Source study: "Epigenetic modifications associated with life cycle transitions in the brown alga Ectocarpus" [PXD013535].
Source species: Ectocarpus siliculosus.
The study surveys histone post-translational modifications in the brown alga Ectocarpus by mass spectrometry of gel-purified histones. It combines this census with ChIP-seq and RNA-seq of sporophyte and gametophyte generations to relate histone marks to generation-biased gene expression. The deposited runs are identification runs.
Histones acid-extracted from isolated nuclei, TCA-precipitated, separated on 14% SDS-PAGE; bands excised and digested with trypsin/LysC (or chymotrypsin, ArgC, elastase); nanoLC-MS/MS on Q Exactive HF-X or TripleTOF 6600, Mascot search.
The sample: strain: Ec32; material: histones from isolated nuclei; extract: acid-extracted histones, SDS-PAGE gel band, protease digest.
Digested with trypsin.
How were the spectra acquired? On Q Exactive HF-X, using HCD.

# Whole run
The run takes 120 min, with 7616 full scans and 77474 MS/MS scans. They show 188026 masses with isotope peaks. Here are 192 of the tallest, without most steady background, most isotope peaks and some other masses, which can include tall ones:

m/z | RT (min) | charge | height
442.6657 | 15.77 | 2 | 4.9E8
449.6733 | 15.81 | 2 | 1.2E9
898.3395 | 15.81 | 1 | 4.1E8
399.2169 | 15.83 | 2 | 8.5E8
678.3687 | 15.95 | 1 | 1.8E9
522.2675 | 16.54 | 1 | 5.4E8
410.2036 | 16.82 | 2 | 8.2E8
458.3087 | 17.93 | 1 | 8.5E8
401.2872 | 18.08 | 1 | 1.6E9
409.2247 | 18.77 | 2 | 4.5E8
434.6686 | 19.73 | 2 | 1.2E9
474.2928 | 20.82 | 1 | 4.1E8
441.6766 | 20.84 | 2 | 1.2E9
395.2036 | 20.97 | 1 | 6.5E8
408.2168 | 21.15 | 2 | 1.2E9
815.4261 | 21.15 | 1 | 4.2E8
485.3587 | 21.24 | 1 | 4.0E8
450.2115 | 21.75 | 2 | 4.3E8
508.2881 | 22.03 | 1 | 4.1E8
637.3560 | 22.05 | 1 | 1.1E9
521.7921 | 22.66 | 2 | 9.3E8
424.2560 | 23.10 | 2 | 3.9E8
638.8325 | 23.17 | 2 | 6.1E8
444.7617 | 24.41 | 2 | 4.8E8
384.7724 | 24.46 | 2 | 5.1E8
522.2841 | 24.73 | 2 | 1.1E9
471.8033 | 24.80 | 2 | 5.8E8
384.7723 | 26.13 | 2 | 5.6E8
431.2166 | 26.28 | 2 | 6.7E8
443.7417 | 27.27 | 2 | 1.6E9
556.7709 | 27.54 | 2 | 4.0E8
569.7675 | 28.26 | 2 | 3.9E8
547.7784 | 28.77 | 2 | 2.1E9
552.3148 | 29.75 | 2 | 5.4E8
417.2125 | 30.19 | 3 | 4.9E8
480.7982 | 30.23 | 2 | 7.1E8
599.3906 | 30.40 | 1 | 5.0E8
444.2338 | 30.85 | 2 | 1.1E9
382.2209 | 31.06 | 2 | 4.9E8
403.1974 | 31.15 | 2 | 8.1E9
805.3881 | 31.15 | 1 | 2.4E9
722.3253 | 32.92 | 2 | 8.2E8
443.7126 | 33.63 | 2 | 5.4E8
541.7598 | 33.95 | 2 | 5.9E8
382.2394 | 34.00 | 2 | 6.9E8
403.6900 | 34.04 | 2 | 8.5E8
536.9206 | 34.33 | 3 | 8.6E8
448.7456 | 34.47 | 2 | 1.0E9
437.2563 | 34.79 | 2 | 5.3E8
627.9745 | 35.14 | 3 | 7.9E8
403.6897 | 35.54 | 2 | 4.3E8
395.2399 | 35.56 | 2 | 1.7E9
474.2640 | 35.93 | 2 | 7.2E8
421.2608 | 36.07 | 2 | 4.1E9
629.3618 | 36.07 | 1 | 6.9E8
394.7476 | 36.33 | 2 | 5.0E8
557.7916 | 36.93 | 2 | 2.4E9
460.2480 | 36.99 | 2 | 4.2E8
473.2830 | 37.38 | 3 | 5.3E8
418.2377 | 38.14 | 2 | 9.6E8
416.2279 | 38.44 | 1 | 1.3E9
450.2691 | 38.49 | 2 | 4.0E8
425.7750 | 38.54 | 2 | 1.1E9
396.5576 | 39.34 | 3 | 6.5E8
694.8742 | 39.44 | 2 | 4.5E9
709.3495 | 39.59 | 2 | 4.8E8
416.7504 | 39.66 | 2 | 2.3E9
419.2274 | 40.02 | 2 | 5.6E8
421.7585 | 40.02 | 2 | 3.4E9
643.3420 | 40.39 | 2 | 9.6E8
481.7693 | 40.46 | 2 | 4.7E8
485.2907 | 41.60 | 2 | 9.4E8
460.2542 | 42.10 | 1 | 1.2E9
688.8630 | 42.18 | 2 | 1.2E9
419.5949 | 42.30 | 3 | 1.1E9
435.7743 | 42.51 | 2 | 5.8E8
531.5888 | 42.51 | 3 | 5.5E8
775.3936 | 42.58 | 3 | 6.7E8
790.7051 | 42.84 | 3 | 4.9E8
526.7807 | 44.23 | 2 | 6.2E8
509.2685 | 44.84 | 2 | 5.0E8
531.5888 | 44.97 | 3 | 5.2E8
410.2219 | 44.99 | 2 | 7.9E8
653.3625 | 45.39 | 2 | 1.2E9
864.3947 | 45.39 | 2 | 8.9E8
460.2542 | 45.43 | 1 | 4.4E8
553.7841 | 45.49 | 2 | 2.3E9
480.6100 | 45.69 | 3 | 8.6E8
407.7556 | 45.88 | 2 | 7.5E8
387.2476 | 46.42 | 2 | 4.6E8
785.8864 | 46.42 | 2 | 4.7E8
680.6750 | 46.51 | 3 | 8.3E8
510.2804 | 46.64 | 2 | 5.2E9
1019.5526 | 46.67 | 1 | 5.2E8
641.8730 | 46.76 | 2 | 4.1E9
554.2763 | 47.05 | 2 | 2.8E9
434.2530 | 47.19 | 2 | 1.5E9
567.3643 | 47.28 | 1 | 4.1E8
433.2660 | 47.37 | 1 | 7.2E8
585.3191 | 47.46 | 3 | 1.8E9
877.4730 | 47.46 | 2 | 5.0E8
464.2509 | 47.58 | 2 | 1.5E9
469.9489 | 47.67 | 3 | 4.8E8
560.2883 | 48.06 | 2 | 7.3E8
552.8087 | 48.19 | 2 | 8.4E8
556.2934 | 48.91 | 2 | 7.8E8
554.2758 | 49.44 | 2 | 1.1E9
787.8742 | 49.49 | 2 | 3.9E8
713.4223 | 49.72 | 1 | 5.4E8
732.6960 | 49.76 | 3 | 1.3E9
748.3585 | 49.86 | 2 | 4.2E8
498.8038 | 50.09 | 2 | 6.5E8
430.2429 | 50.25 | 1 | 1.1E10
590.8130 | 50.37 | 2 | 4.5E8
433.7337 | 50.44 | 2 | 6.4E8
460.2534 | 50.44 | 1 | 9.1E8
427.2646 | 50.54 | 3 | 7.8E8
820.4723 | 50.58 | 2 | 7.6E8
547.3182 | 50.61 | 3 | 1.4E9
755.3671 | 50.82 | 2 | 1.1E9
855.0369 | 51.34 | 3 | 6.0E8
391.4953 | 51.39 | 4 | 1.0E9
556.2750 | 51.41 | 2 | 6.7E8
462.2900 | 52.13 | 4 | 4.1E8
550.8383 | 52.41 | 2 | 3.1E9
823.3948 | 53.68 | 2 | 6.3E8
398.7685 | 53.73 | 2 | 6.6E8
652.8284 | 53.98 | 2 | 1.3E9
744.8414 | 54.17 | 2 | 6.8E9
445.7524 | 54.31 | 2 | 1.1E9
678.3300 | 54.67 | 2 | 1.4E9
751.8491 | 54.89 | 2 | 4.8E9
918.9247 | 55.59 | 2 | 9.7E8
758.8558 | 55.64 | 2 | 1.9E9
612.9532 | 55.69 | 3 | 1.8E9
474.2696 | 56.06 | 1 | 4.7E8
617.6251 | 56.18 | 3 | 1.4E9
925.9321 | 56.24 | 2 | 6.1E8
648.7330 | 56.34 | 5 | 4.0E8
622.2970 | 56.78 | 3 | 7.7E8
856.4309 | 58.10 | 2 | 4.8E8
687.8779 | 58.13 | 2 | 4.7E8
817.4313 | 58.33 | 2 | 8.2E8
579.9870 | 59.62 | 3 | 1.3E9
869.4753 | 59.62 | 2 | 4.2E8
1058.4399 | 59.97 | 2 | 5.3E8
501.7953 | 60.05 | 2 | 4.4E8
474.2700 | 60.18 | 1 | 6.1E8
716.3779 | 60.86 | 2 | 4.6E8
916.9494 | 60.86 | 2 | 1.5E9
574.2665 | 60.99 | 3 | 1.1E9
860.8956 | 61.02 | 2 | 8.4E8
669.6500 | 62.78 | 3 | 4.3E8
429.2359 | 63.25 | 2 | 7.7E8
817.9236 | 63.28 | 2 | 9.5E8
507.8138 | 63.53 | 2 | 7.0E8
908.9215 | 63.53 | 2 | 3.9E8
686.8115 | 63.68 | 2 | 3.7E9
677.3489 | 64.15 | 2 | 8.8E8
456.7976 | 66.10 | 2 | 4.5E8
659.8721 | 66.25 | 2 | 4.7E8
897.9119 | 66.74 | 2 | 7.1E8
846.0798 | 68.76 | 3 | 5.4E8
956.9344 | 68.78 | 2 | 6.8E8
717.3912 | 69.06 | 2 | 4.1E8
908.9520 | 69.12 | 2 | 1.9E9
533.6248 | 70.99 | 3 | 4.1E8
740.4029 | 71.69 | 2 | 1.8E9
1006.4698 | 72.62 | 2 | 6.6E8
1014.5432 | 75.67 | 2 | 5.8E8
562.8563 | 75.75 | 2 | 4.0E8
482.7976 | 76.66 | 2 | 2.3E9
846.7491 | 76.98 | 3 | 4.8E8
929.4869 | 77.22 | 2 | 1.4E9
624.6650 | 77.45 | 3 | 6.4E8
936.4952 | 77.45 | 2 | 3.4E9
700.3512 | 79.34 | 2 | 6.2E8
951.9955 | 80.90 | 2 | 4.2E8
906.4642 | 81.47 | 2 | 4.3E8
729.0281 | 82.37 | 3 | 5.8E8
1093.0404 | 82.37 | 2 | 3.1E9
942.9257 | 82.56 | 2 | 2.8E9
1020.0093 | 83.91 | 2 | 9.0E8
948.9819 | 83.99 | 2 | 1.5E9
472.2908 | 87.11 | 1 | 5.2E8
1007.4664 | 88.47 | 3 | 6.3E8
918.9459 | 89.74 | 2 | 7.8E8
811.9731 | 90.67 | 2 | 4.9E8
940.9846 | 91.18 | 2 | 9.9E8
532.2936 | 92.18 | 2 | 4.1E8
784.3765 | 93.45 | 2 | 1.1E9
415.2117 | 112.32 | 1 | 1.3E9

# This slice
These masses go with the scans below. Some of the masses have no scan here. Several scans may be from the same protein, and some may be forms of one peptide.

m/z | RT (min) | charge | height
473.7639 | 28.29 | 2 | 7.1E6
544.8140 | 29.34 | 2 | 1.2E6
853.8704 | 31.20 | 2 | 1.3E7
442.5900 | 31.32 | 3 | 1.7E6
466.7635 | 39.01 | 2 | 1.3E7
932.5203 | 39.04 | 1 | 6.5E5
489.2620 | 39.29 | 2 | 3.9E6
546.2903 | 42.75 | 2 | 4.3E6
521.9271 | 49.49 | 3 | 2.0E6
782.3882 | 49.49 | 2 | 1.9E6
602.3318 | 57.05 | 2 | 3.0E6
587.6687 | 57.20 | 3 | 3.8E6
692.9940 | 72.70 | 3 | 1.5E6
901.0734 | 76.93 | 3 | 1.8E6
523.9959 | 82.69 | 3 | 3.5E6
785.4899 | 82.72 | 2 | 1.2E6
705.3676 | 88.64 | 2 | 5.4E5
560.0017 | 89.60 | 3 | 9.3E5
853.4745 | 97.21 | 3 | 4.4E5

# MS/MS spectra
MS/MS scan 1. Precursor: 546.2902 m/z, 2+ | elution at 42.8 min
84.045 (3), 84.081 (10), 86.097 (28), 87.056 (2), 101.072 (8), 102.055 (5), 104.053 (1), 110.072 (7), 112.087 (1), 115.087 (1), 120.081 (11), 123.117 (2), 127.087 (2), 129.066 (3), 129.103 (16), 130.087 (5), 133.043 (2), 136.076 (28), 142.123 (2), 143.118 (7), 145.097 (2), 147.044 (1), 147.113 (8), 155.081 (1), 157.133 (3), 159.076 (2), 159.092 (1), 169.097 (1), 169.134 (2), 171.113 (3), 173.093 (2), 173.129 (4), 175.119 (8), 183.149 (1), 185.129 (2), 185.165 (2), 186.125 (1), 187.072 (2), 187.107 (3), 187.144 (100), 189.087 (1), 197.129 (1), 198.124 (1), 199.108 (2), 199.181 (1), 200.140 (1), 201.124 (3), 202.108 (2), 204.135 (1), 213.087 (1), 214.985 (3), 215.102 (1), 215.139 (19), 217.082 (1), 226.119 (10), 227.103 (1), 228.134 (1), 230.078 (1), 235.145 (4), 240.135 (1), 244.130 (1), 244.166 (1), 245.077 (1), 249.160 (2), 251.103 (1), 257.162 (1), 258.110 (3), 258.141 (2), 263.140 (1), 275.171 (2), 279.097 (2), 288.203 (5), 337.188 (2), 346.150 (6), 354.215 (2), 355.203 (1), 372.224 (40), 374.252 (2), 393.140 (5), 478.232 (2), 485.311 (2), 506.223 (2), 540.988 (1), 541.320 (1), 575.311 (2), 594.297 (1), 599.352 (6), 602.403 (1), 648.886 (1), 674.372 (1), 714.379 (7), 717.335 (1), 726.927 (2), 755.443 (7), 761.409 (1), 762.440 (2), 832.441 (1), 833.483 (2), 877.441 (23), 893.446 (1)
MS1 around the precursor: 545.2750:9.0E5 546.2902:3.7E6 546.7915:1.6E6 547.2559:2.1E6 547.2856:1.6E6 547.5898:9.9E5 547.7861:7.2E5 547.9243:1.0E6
Rank 1: TLYDNLPQK - almost certain, 99%
Interpreted peaks: 84.045 is imm(Q-NH3) | 84.081 is imm(K-NH3) | 86.097 is imm(L/I) | 87.056 is imm(N) | 101.072 is imm(Q) | 129.103 is y1-H2O | 130.087 is y1-NH3 | 136.076 is imm(Y) | 147.113 is y1 | 187.144 is a2 | 197.129 is b2-H2O | 198.124 is internal PQ-CO | 200.140 is internal NL-CO | 215.139 is b2 | 226.119 is internal PQ | 228.134 is internal NL | 230.078 is internal DN | 251.103 is internal YD-CO | 257.162 is y2-H2O | 275.171 is y2 | 279.097 is internal YD | 354.215 is y3-H2O | 372.224 is y3 | 393.140 is internal YDN | 485.311 is y4 | 506.223 is internal LYDN | 599.352 is y5 | 714.379 is y6 | 877.441 is y7

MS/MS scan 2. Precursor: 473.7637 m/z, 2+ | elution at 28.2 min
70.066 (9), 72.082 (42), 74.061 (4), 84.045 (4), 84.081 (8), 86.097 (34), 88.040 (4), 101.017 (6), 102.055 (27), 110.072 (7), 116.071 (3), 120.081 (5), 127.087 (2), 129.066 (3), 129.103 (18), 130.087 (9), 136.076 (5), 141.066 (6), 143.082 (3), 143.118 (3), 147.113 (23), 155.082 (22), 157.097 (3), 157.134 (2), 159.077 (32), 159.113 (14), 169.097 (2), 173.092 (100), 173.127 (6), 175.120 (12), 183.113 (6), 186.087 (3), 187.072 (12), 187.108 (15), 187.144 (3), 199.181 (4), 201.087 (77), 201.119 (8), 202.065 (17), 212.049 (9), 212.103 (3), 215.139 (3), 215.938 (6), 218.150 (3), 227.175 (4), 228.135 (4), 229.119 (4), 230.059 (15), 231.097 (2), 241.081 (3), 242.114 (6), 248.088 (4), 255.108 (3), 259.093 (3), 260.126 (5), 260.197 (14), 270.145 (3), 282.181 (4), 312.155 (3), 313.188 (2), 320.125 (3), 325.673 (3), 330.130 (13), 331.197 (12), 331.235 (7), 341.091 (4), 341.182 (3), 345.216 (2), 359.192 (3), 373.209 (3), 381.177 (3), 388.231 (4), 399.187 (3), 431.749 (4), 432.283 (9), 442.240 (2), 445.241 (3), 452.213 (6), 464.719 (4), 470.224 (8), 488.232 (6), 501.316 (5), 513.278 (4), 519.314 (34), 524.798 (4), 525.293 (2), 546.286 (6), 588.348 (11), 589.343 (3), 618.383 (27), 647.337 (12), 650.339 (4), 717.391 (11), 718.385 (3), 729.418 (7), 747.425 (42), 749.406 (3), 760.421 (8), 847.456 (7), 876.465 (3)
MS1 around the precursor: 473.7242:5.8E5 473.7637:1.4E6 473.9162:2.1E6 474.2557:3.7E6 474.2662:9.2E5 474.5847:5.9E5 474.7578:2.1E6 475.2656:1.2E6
Rank 1: VSLTTNPSK - almost certain, 99%
Interpreted peaks: 70.066 is imm(P) | 72.082 is imm(V) | 74.061 is imm(T) | 84.081 is imm(K-NH3) | 86.097 is imm(L/I) | 129.103 is y1-H2O | 130.087 is y1-NH3 | 147.113 is y1 | 159.113 is a2 | 169.097 is b2-H2O | 187.108 is b2 | 282.181 is b3-H2O | 313.188 is y3-H2O | 331.197 is y3 | 445.241 is y4 | 546.286 is y5 | 647.337 is y6 | 760.421 is y7 | 847.456 is y8
Probable co-eluting peptide: AEEVSTAIK, 2+, precursor 474.26. Ions: 201.087 is b2 | 260.197 is y2 | 330.130 is b3 | 331.235 is y3 | 432.283 is y4 | 519.314 is y5 | 618.383 is y6 | 747.425 is y7 | 876.465 is y8

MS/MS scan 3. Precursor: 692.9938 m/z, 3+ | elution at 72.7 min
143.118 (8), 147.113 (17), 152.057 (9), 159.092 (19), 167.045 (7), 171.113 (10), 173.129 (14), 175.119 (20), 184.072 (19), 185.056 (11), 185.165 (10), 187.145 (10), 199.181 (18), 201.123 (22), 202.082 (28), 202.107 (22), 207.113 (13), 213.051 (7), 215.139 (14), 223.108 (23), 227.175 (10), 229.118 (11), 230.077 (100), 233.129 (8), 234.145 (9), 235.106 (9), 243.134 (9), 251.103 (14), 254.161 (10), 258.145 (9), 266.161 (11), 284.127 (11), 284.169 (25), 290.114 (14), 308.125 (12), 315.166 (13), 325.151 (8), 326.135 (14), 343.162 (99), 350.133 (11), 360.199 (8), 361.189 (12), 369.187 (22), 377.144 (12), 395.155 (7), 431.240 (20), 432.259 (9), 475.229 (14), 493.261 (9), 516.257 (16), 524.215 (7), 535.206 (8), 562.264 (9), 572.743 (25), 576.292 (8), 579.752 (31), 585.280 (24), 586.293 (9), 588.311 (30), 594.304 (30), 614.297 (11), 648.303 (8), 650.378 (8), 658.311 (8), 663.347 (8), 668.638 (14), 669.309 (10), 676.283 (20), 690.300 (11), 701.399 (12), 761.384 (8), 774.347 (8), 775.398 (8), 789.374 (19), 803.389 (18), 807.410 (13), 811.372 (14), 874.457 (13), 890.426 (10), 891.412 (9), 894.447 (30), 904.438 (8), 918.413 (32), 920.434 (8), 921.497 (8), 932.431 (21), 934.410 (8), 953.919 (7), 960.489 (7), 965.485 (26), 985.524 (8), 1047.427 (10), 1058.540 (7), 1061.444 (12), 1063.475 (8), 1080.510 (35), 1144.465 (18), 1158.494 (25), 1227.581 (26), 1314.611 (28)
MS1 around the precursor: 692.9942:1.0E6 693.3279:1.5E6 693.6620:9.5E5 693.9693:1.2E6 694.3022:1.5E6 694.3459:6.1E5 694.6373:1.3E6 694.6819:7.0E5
Rank 1: NDLIGSYSFDASNVYFHK - almost certain, 99%
Interpreted peaks: 147.113 is y1 | 202.082 is a2 | 213.051 is b2-NH3 | 230.077 is b2 | 258.145 is internal IGS | 266.161 is y2-H2O | 284.169 is y2 | 290.114 is internal GSY-H2O | 308.125 is internal GSY | 315.166 is a3 | 325.151 is b3-H2O | 326.135 is b3-NH3 | 343.162 is b3 | 350.133 is internal SFD | 395.155 is internal GSYS | 431.240 is y3 | 576.292 is y4-H2O | 594.304 is y4 | 614.297 is y10++ | 774.347 is y13-NH3++ | 807.410 is y6 | 811.372 is y14++ | 894.447 is y7 | 965.485 is y8 | 1063.475 is y9-NH3 | 1080.510 is y9 | 1227.581 is y10 | 1314.611 is y11

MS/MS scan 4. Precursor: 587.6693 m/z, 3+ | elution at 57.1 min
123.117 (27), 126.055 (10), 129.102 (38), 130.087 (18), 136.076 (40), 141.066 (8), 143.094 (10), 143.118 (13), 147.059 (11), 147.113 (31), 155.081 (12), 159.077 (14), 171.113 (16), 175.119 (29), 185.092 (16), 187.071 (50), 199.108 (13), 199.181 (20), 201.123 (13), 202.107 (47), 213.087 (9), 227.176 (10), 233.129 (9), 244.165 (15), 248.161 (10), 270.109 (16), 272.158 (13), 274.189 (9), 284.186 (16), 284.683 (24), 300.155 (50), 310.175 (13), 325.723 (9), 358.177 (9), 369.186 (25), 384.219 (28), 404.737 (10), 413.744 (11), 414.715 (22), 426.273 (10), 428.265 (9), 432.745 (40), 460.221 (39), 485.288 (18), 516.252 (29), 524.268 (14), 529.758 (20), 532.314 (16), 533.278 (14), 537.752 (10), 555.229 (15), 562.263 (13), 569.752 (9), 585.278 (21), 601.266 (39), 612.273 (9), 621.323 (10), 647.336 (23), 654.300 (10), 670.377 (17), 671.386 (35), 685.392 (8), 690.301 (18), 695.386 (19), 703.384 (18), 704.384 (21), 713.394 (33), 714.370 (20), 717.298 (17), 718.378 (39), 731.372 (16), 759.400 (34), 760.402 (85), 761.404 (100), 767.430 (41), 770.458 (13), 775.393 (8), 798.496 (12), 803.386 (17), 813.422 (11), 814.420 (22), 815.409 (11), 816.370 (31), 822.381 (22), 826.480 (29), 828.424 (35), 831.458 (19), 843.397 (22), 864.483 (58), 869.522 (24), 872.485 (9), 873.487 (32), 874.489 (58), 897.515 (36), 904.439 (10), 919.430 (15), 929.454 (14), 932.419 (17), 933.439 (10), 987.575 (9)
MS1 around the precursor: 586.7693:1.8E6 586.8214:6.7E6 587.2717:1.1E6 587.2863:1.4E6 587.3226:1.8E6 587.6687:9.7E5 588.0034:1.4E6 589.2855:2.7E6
Rank 1: TTRPGLSLAPPPDLTPK - highly likely, 90%
Interpreted peaks: 129.102 is y1-H2O | 130.087 is y1-NH3 | 147.113 is y1 | 185.092 is b2-H2O | 244.165 is y2 | 384.219 is y7++ | 404.737 is b8-H2O++ | 413.744 is b8++ | 432.745 is y8++ | 670.377 is y6 | 695.386 is b7-H2O | 713.394 is b7 | 767.430 is y7 | 826.480 is b8 | 864.483 is y8 | 869.522 is a9 | 897.515 is b9

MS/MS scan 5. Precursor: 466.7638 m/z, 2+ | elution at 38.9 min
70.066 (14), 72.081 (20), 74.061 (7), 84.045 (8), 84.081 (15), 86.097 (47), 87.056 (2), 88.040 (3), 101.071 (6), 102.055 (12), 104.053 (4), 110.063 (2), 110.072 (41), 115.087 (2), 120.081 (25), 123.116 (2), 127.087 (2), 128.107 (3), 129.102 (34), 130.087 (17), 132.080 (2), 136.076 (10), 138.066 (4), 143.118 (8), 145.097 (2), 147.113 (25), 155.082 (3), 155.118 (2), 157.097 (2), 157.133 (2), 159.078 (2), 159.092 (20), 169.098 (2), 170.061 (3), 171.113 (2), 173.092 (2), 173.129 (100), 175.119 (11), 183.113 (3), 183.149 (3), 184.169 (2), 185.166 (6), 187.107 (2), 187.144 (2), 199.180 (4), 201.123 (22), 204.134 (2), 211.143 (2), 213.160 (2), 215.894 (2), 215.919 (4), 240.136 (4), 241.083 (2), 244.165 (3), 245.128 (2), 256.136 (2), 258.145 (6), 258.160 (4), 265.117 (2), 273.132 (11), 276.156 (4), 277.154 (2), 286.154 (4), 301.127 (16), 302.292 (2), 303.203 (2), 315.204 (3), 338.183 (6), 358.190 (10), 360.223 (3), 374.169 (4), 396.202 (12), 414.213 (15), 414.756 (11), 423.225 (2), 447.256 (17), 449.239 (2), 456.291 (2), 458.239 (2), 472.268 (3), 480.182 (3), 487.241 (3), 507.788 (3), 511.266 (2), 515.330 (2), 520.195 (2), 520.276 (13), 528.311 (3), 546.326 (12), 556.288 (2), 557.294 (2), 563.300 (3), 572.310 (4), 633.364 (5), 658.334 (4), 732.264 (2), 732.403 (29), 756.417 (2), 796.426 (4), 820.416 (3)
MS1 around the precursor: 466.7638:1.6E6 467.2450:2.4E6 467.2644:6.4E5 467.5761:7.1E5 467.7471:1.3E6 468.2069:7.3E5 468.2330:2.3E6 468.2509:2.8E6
Rank 1: TVWVSGGVK - almost certain, 99%
Interpreted peaks: 72.081 is imm(V) | 74.061 is a1 | 84.081 is imm(K-NH3) | 129.102 is y1-H2O | 130.087 is y1-NH3 | 147.113 is y1 | 159.092 is imm(W) | 173.129 is a2 | 183.113 is b2-H2O | 201.123 is b2 | 303.203 is y3 | 358.190 is y7-NH3++ | 360.223 is y4 | 447.256 is y5 | 528.311 is y6-H2O | 546.326 is y6 | 732.403 is y7
Probable co-eluting peptide: HYLPFEK, 2+, precursor 467.25. Ions: 276.156 is y2 | 301.127 is b2 | 414.213 is b3 | 423.225 is y3 | 511.266 is b4 | 520.276 is y4 | 633.364 is y5 | 658.334 is b5 | 796.426 is y6

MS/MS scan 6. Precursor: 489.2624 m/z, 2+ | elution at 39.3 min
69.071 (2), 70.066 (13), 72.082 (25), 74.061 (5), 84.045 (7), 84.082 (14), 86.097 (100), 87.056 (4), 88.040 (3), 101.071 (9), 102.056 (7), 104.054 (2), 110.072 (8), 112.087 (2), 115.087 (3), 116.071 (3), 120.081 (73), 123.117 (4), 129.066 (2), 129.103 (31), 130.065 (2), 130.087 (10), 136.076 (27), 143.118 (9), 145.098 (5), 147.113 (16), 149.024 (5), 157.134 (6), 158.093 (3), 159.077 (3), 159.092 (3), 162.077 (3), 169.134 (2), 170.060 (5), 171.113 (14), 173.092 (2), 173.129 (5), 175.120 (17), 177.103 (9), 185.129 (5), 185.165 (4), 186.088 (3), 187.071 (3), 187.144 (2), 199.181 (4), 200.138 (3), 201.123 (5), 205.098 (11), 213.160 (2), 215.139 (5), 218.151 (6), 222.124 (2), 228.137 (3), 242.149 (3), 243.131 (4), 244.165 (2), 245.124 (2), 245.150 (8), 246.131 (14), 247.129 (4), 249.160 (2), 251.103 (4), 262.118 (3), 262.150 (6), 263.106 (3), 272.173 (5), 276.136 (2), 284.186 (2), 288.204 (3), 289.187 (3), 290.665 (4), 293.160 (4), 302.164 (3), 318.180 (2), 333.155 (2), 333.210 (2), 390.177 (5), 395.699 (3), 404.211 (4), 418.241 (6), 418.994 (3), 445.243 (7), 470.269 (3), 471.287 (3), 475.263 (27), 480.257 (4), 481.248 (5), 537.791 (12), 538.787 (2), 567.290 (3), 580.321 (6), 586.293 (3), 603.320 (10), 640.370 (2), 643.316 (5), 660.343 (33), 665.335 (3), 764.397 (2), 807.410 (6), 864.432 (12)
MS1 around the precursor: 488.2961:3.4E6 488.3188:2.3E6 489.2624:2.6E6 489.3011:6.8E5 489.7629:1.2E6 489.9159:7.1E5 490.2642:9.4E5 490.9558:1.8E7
Rank 1: LGFGQGGVSR - almost certain, 99%
Interpreted peaks: 72.082 is imm(V) | 84.045 is imm(Q-NH3) | 86.097 is imm(L/I) | 101.071 is imm(Q) | 112.087 is imm(R-NH3) | 120.081 is imm(F) | 143.118 is a2 | 158.093 is y1-NH3 | 171.113 is b2 | 175.120 is y1 | 177.103 is internal GF-CO | 186.088 is internal GQ | 205.098 is internal GF | 245.124 is y2-NH3 | 262.118 is internal GFG | 262.150 is y2 | 293.160 is y6-H2O++ | 302.164 is y6++ | 318.180 is b3 | 333.155 is internal FGQ | 390.177 is internal GFGQ | 395.699 is y8-NH3++ | 404.211 is y8++ | 418.241 is y4 | 475.263 is y5 | 480.257 is p-H2O++ | 586.293 is y6-NH3 | 603.320 is y6 | 643.316 is y7-NH3 | 660.343 is y7 | 807.410 is y8 | 864.432 is y9

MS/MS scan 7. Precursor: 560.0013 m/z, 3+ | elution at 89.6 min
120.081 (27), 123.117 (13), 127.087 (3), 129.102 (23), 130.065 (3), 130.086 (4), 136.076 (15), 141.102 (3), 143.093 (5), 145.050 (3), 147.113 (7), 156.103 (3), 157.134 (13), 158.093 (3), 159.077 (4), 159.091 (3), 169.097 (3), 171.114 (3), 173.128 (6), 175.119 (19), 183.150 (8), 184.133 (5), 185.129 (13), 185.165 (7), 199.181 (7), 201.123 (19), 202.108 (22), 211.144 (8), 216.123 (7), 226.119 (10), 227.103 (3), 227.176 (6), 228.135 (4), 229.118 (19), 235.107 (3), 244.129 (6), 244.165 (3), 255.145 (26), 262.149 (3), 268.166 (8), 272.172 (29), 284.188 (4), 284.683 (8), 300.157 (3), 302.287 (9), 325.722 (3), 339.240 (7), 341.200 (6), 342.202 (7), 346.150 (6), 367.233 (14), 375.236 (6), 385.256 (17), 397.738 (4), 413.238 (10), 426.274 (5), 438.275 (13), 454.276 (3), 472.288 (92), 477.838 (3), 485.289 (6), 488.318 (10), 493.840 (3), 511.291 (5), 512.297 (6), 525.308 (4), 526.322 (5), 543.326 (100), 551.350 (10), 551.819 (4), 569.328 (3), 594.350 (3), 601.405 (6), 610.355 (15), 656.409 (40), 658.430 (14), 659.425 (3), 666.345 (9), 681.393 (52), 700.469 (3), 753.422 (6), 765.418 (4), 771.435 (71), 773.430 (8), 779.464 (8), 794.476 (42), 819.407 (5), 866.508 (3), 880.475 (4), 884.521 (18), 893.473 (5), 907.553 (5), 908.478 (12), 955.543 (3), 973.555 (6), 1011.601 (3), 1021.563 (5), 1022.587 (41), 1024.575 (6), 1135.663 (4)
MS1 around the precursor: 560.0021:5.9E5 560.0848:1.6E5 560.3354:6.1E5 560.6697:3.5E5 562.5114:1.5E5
Rank 1: DKPLGVALLDLASLPR - almost certain, 98%
Interpreted peaks: 157.134 is internal AL-CO | 158.093 is y1-NH3 | 159.077 is internal AS | 171.114 is internal LG | 173.128 is internal SL-CO | 175.119 is y1 | 183.150 is internal PL-CO | 185.129 is internal AL | 199.181 is internal LL-CO | 201.123 is internal SL | 211.144 is internal PL | 226.119 is b2-H2O | 227.103 is b2-NH3 | 227.176 is internal LL | 228.135 is y4-NH3++ | 229.118 is internal LD | 244.129 is b2 | 255.145 is y2-NH3 | 268.166 is internal PLG | 272.172 is y2 | 300.157 is internal DLA | 339.240 is internal KPL | 341.200 is b7++ | 342.202 is internal LLD | 367.233 is internal PLGV | 385.256 is y3 | 397.738 is b8++ | 413.238 is internal ALLD | 454.276 is y4-H2O | 472.288 is y4 | 511.291 is b5 | 543.326 is y5 | 610.355 is b6 | 656.409 is y6 | 681.393 is b7 | 753.422 is y7-H2O | 771.435 is y7 | 794.476 is b8 | 866.508 is y8-H2O | 884.521 is y8 | 907.553 is b9 | 1022.587 is b10 | 1135.663 is b11

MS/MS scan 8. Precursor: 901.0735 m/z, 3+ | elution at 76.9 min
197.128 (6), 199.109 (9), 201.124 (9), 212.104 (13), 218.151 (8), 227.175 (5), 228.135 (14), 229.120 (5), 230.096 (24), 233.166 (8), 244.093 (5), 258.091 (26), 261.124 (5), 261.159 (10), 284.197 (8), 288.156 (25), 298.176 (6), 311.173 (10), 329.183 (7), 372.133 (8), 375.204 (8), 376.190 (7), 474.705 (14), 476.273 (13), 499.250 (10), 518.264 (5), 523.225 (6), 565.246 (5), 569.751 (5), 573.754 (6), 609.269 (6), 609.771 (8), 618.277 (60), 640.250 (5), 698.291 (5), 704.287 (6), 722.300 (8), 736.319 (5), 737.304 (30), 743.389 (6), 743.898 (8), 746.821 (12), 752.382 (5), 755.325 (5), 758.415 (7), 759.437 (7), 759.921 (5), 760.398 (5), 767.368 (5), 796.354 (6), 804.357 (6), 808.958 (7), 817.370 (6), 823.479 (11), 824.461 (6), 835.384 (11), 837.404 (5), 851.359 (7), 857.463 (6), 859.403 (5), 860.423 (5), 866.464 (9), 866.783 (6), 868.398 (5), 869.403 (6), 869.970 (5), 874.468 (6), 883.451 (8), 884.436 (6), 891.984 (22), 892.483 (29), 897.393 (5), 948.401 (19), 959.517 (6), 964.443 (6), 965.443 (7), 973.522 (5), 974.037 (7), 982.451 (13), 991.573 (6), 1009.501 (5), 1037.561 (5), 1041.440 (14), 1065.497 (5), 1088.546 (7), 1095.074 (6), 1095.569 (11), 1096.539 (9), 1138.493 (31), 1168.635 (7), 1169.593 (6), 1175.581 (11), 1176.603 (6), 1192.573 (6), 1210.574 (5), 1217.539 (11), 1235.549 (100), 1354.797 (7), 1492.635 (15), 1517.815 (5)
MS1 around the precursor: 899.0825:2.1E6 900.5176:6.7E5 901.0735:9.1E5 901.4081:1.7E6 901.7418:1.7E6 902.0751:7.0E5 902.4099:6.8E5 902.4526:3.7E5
Rank 1: GAVTDDYLFLNPC(+57.02)PPGSTC(+57.02)HPNPTA - almost certain, 99%
Interpreted peaks: 228.135 is b3 | 288.156 is y3 | 311.173 is b4-H2O | 329.183 is b4 | 372.133 is internal NPC(+57.02) | 375.204 is internal FLN | 499.250 is y5 | 569.751 is y11++ | 609.269 is y12-H2O++ | 609.771 is y12-NH3++ | 618.277 is y12++ | 640.250 is internal PGSTC(+57.02)H | 698.291 is y13++ | 704.287 is b7-H2O | 722.300 is b7 | 746.821 is y14++ | 817.370 is b8-H2O | 835.384 is b8 | 897.393 is y8 | 964.443 is b9-H2O | 965.443 is b9-H2O isotope | 982.451 is b9 | 1041.440 is y10 | 1138.493 is y11 | 1217.539 is y12-H2O | 1235.549 is y12 | 1492.635 is y14

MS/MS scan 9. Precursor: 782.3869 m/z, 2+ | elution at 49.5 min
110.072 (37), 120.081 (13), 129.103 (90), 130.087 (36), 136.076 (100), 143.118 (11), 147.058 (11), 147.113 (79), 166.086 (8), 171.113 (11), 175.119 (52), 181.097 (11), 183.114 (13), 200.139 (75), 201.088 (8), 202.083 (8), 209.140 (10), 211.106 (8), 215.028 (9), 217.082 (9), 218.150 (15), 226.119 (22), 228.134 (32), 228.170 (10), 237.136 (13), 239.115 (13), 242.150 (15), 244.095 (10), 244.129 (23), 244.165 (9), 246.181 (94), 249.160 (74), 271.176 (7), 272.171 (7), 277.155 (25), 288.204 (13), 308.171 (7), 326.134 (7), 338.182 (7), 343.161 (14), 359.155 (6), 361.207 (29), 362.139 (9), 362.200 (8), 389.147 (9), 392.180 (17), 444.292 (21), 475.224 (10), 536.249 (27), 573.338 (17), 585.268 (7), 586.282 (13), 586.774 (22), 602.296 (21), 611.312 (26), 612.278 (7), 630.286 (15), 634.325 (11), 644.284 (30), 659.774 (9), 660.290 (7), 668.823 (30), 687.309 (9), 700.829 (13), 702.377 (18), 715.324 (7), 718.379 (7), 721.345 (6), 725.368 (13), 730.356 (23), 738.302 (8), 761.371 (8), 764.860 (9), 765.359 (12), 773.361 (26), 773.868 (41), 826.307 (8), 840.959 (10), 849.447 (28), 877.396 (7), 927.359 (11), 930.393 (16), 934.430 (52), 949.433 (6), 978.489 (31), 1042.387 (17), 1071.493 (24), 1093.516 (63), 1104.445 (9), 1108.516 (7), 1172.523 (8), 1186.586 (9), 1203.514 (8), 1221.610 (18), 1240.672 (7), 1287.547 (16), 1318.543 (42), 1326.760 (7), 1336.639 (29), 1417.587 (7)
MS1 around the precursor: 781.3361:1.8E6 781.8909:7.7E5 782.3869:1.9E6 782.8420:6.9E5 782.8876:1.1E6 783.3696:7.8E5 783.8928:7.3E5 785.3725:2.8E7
Rank 1: NLDKDEFEEGVIR - almost certain, 99%
Interpreted peaks: 120.081 is imm(F) | 175.119 is y1 | 200.139 is a2 | 211.106 is b2-NH3 | 228.134 is b2 | 271.176 is y2-NH3 | 288.204 is y2 | 326.134 is b3-NH3 | 343.161 is b3 | 359.155 is internal DKD | 444.292 is y4 | 573.338 is y5 | 586.282 is b5 | 611.312 is y10++ | 668.823 is y11++ | 702.377 is y6 | 715.324 is b6 | 725.368 is y12++ | 773.868 is p-NH3++ | 849.447 is y7 | 978.489 is y8 | 1093.516 is y9 | 1221.610 is y10 | 1336.639 is y11

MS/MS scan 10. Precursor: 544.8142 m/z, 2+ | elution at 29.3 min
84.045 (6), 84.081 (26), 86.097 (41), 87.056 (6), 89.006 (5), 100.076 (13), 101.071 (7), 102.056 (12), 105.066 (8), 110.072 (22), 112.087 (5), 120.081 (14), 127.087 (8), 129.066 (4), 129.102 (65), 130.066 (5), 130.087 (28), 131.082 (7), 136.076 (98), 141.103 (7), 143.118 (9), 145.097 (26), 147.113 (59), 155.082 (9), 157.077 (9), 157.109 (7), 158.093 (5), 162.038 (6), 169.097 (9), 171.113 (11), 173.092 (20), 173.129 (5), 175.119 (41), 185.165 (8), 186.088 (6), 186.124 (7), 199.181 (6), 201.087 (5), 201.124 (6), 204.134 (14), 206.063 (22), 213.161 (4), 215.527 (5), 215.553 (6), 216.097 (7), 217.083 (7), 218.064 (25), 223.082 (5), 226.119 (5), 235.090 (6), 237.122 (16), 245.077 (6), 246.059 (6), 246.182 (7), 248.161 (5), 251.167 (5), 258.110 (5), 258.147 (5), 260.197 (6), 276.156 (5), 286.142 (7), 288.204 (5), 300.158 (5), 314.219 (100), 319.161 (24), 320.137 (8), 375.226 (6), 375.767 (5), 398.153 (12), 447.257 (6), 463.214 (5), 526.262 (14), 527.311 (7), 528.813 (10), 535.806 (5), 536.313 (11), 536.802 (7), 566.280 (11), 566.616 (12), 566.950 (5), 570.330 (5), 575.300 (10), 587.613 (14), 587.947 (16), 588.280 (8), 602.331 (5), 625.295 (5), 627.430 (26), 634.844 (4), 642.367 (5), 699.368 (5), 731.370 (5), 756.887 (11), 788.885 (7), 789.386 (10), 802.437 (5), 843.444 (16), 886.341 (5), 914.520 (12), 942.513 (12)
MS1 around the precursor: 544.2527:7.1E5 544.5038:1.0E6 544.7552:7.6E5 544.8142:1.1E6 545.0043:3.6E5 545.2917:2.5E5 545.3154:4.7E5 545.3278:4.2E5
Rank 1: RTVWVSGGVK - highly likely, 90%
Interpreted peaks: 84.081 is imm(K-NH3) | 112.087 is imm(R-NH3) | 129.102 is y1-H2O | 130.087 is y1-NH3 | 147.113 is y1 | 246.182 is y2 | 447.257 is y5 | 535.806 is p-H2O++ | 642.367 is b5 | 843.444 is b8 | 914.520 is y9-H2O | 942.513 is b9

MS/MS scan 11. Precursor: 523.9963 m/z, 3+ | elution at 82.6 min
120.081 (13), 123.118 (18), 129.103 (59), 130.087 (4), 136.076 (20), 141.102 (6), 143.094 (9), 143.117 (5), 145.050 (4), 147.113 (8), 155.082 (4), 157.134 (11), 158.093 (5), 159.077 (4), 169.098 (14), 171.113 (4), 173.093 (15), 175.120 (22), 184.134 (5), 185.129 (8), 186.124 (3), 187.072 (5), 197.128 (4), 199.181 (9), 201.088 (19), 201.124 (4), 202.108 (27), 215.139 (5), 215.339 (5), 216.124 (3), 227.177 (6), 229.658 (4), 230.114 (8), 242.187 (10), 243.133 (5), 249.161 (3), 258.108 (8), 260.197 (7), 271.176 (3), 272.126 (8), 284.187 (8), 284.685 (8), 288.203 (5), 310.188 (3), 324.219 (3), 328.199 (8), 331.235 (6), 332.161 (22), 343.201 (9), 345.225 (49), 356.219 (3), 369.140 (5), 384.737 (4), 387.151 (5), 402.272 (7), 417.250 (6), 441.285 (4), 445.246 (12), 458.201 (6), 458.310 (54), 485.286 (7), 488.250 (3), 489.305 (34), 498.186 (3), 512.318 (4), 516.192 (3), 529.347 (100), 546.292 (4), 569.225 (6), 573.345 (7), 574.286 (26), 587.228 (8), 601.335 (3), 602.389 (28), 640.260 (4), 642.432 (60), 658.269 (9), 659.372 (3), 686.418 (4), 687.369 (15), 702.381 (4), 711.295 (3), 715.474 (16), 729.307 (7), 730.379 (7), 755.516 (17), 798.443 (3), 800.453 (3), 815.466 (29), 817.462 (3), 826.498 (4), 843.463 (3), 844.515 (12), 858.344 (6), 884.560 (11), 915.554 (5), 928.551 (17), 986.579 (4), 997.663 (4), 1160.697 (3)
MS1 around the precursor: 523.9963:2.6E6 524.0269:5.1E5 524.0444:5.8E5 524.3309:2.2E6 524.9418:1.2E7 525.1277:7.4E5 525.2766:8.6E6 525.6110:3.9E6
Rank 1: LKPAYLEILALGIR - almost certain, 98%
Interpreted peaks: 136.076 is imm(Y) | 141.102 is internal PA-CO | 143.117 is internal LG-CO | 157.134 is internal LA-CO | 158.093 is y1-NH3 | 169.098 is internal PA | 171.113 is internal LG | 175.120 is y1 | 185.129 is internal LA | 197.128 is b4-NH3++ | 199.181 is internal IL-CO | 215.139 is internal LE-CO | 227.177 is internal IL | 229.658 is y4++ | 242.187 is b2 | 243.133 is internal LE | 271.176 is y2-NH3 | 288.203 is y2 | 328.199 is y3-NH3 | 332.161 is internal PAY | 345.225 is y3 | 356.219 is internal LEI | 441.285 is y4-NH3 | 445.246 is internal PAYL | 458.310 is y4 | 512.318 is y5-NH3 | 529.347 is y5 | 573.345 is b5 | 574.286 is internal PAYLE | 642.432 is y6 | 687.369 is internal PAYLEI | 755.516 is y7 | 798.443 is b7-NH3 | 815.466 is b7 | 884.560 is y8 | 928.551 is b8 | 1160.697 is y10
Probable co-eluting peptide: AEGEAEAAELISAALK, 3+, precursor 524.94. Ions: 147.113 is y1 | 201.088 is b2 | 258.108 is b3 | 260.197 is y2 | 331.235 is y3 | 387.151 is b4 | 402.272 is y4 | 489.305 is y5 | 587.228 is b6 | 602.389 is y6 | 658.269 is b7 | 715.474 is y7 | 729.307 is b8 | 844.515 is y8 | 858.344 is b9 | 915.554 is y9

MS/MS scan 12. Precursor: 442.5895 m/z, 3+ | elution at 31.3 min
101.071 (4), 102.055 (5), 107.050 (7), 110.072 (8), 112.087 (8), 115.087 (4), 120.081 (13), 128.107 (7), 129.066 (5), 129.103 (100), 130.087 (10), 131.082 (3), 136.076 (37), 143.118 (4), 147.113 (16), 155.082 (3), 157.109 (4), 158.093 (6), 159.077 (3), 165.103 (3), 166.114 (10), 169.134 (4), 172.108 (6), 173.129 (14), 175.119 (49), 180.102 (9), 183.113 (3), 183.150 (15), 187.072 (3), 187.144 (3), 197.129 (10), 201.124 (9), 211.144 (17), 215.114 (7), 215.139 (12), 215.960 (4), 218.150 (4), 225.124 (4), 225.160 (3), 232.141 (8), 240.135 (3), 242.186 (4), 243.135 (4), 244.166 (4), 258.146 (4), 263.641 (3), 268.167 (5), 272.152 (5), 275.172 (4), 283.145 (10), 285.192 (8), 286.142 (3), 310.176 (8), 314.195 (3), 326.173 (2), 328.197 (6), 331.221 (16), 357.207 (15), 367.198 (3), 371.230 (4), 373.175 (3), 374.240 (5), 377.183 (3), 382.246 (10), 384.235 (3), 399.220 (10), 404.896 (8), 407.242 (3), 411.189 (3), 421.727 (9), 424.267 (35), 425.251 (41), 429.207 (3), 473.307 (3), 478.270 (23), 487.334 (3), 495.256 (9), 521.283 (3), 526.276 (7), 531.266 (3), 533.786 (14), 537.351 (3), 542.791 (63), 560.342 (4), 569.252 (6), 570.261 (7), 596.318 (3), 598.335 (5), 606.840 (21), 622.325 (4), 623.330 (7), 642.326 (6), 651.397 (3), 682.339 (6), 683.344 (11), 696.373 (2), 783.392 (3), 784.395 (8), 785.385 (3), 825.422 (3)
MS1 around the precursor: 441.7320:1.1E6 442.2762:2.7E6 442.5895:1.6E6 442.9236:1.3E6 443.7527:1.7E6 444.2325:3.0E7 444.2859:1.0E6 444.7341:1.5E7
Rank 1: LKEIEGLPDRR - almost certain, 99%
Interpreted peaks: 102.055 is imm(E) | 112.087 is imm(R-NH3) | 157.109 is y1-H2O | 158.093 is y1-NH3 | 166.114 is y2++ | 175.119 is y1 | 215.114 is y3-NH3++ | 225.160 is b2-NH3 | 242.186 is b2 | 263.641 is y4-NH3++ | 268.167 is internal GLP | 272.152 is y4++ | 314.195 is y2-NH3 | 326.173 is internal LPD | 331.221 is y2 | 357.207 is y6++ | 371.230 is b3 | 404.896 is y10+++ | 421.727 is y7++ | 478.270 is y8++ | 526.276 is y4-NH3 | 533.786 is y9-H2O++ | 542.791 is y9++ | 606.840 is y10++ | 696.373 is y6-NH3 | 825.422 is y7-NH3

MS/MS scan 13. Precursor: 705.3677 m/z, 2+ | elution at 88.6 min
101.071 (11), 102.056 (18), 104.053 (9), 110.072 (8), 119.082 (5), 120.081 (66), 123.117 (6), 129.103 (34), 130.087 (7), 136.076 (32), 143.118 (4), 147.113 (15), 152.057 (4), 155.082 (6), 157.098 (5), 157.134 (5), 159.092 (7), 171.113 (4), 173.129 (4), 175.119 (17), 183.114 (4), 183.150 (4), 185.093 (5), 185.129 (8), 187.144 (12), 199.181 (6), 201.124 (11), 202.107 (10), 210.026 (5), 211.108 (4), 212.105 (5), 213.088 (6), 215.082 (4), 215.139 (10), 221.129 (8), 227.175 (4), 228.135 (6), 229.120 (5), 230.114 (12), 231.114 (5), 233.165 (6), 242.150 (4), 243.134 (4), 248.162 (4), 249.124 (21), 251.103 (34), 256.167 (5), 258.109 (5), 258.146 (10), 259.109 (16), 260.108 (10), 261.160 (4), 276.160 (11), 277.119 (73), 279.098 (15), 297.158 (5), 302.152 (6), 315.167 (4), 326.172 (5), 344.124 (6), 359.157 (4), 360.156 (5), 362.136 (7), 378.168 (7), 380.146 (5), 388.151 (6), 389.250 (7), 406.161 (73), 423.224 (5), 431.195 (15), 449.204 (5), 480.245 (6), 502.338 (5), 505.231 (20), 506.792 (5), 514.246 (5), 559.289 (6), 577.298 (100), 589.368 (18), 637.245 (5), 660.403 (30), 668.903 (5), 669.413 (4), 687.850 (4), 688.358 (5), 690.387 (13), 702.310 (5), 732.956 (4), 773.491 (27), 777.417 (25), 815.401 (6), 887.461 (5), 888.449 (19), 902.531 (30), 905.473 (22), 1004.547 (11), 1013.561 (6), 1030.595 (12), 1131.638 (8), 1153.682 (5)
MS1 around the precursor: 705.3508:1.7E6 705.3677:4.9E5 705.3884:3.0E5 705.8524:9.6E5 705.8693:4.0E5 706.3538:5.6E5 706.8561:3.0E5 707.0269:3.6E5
Rank 1: DYTQELASLITR - almost certain, 99%
Interpreted peaks: 101.071 is imm(Q) | 102.056 is imm(E) | 136.076 is imm(Y) | 175.119 is y1 | 251.103 is a2 | 279.098 is b2 | 359.157 is internal TQE | 362.136 is b3-H2O | 380.146 is b3 | 389.250 is y3 | 502.338 is y4 | 506.792 is y9-H2O++ | 589.368 is y5 | 637.245 is b5 | 660.403 is y6 | 773.491 is y7 | 902.531 is y8 | 1013.561 is y9-NH3 | 1030.595 is y9 | 1131.638 is y10

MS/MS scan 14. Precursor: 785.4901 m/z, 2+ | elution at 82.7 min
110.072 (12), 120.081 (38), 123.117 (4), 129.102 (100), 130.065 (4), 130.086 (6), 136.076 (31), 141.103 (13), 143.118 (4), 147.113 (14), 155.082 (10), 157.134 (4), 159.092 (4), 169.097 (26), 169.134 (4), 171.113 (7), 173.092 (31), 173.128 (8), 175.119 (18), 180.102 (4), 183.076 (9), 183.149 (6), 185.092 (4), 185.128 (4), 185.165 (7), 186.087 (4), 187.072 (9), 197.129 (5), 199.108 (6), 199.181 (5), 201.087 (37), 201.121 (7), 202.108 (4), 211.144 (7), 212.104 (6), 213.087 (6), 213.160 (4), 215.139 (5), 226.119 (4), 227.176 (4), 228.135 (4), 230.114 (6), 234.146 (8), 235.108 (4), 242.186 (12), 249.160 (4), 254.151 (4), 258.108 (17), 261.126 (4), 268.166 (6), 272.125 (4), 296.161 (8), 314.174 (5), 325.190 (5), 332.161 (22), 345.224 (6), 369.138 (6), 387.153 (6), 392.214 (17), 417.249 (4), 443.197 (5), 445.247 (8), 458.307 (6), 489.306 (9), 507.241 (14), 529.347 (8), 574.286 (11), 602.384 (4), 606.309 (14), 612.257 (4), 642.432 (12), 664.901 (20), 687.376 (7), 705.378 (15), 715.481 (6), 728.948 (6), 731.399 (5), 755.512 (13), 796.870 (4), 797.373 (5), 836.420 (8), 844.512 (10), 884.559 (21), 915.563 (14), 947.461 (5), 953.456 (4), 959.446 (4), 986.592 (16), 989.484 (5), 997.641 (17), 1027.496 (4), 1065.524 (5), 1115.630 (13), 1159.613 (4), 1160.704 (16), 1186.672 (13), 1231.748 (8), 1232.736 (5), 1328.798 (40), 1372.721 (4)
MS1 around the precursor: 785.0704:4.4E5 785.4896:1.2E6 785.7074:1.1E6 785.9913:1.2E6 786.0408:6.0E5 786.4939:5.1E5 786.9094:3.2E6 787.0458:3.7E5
The same neutral mass as scan 11, at another charge and at about the same time. The peaks in common include scan 11's y1, y3, y4, y5, y6, y7, y8 and y10.
Rank 1: LKPAYLEILALGIR - almost certain, 99%
Interpreted peaks: 136.076 is imm(Y) | 175.119 is y1 | 242.186 is b2 | 332.161 is internal PAY | 345.224 is y3 | 445.247 is internal PAYL | 458.307 is y4 | 529.347 is y5 | 574.286 is internal PAYLE | 642.432 is y6 | 664.901 is y12++ | 687.376 is internal PAYLEI | 728.948 is y13++ | 755.512 is y7 | 884.559 is y8 | 997.641 is y9 | 1160.704 is y10 | 1231.748 is y11 | 1328.798 is y12
Probable co-eluting peptide: EALM(+15.99)TTVHAM(+15.99)TATQMVVDGTSK, 3+, precursor 785.37. Ions: 147.113 is y1 | 201.087 is b2 | 234.146 is y2 | 314.174 is b3 | 392.214 is y4 | 507.241 is y5 | 606.309 is y6 | 705.378 is y7 | 836.420 is y8 | 1065.524 is y10

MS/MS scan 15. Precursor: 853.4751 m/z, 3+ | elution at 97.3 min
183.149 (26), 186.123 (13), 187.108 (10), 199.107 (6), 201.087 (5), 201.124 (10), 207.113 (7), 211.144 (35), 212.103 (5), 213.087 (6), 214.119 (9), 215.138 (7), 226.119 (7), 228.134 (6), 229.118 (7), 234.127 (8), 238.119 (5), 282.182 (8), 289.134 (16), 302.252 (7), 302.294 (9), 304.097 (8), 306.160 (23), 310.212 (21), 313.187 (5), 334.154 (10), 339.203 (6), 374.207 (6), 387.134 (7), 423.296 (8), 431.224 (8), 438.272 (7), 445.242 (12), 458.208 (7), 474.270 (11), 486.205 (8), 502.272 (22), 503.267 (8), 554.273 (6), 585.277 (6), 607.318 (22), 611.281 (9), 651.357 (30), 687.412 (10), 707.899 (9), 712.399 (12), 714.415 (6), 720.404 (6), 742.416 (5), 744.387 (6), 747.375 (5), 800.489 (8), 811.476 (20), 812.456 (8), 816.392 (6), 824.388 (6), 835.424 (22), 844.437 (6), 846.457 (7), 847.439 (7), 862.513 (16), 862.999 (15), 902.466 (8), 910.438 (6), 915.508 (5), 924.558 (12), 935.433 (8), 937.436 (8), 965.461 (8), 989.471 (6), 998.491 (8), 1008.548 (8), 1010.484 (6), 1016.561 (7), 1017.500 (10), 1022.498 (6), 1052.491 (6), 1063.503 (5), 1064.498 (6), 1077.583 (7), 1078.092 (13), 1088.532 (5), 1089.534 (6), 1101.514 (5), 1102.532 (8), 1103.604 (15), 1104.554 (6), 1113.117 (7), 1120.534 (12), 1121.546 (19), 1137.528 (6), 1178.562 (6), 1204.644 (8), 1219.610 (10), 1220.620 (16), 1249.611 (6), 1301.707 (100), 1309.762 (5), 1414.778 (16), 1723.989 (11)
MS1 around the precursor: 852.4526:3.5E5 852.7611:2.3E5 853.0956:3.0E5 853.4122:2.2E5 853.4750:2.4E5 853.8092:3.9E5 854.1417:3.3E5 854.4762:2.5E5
Rank 1: WFPLYGAPLVIPTSTDIAEIAKR - highly likely, 90%
Interpreted peaks: 226.119 is internal GAP | 282.182 is internal APL | 306.160 is a2 | 310.212 is internal PLV | 334.154 is b2 | 339.203 is internal GAPL | 374.207 is internal PLY | 423.296 is internal PLVI | 431.224 is internal PLYG | 651.357 is y12++ | 687.412 is y6 | 707.899 is y13++ | 742.416 is y21+++ | 800.489 is y7 | 835.424 is b7 | 862.513 is y16++ | 915.508 is y8 | 1016.561 is y9 | 1103.604 is y10 | 1113.117 is y21++ | 1204.644 is y11 | 1301.707 is y12 | 1414.778 is y13 | 1723.989 is y16

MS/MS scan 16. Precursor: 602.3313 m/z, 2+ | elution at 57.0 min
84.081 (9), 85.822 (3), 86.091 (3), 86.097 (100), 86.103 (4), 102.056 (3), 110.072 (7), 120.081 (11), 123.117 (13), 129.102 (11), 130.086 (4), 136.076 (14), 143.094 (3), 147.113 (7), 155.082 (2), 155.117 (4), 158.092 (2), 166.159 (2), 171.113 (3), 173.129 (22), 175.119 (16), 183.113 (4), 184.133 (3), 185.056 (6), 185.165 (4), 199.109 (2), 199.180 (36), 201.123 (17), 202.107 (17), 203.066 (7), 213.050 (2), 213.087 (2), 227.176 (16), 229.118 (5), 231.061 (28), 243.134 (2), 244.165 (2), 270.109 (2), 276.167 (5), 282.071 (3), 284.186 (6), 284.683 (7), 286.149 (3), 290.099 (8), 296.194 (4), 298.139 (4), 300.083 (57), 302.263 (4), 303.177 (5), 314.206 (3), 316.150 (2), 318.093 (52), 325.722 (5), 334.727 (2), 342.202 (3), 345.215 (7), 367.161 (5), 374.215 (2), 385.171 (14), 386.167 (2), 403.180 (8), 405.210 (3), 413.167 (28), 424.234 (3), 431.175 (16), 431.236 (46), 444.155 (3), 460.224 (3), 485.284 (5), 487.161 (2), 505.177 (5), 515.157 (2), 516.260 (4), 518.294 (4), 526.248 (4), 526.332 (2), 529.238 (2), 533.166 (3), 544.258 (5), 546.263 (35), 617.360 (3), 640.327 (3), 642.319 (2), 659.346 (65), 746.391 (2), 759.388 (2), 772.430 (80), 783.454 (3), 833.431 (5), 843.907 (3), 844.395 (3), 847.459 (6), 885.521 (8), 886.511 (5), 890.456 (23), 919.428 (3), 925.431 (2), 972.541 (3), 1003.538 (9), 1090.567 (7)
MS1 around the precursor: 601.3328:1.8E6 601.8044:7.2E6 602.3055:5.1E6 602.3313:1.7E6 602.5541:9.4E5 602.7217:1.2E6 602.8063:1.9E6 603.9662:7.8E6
Rank 1: ISIGSEVLETR - almost certain, 99%
Interpreted peaks: 86.097 is imm(L/I) | 102.056 is imm(E) | 158.092 is y1-NH3 | 173.129 is a2 | 175.119 is y1 | 183.113 is b2-H2O | 201.123 is b2 | 276.167 is y2 | 296.194 is b3-H2O | 298.139 is internal SEV-H2O | 314.206 is b3 | 316.150 is internal SEV | 342.202 is internal EVL | 405.210 is y3 | 518.294 is y4 | 617.360 is y5 | 746.391 is y6 | 833.431 is y7 | 890.456 is y8 | 1003.538 is y9 | 1090.567 is y10
Probable co-eluting peptide: DDSIILDGAGAR, 2+, precursor 601.80. Ions: 231.061 is b2 | 303.177 is y3 | 318.093 is b3 | 374.215 is y4 | 431.175 is b4 | 431.236 is y5 | 544.258 is b5 | 546.263 is y6 | 659.346 is y7 | 772.430 is y8 | 972.541 is y10

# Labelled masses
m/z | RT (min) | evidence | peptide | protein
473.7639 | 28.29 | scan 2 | VSLTTNPSK | C2 domain-containing protein (D8LF91)
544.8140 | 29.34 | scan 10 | RTVWVSGGVK | Uncharacterized protein (D7G417)
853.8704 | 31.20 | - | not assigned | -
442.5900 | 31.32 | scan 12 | LKEIEGLPDRR | C2 domain-containing protein (D8LF91)
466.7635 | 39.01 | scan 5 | TVWVSGGVK | Uncharacterized protein (D7G417)
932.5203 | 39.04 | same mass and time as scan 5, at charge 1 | TVWVSGGVK | Uncharacterized protein (D7G417)
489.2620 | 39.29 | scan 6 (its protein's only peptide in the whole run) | LGFGQGGVSR | Uncharacterized protein (D8LNL2) (rests on one peptide)
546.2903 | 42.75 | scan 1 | TLYDNLPQK | C2 domain-containing protein (D8LF91)
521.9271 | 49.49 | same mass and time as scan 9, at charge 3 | NLDKDEFEEGVIR | C2 domain-containing protein (D8LF91)
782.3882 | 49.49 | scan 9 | NLDKDEFEEGVIR | C2 domain-containing protein (D8LF91)
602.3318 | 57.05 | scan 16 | ISIGSEVLETR | C2 domain-containing protein (D8LF91)
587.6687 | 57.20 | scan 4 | TTRPGLSLAPPPDLTPK | C2 domain-containing protein (D8LF91)
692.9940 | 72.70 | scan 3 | NDLIGSYSFDASNVYFHK | C2 domain-containing protein (D8LF91)
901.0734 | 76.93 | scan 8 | GAVTDDYLFLNPC(+57.02)PPGSTC(+57.02)HPNPTA | Uncharacterized protein (D7G417)
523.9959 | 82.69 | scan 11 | LKPAYLEILALGIR | C2 domain-containing protein (D8LF91)
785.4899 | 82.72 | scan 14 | LKPAYLEILALGIR | C2 domain-containing protein (D8LF91)
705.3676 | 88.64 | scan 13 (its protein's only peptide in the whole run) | DYTQELASLITR | EGF-like calcium-binding domain-containing protein (D7G3J7) (rests on one peptide)
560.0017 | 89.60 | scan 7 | DKPLGVALLDLASLPR | C2 domain-containing protein (D8LF91)
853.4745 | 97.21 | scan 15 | WFPLYGAPLVIPTSTDIAEIAKR | C2 domain-containing protein (D8LF91)

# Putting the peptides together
- Scans 1, 2, 3, 4, 7, 9, 11, 12, 14, 15 and 16: 10 peptides of C2 domain-containing protein (Esi_0145_0021, D8LF91). These scans cover residues 129-144, 429-441, 455-472, 579-589, 594-616, 628-636, 706-716, 983-1013 and 1040-1048 of its 1837 residues.
- Scans 5, 8 and 10: 3 peptides of Uncharacterized protein (Esi_0054_0100, D7G417). These scans cover residues 73-82 and 87-111 of its 111 residues.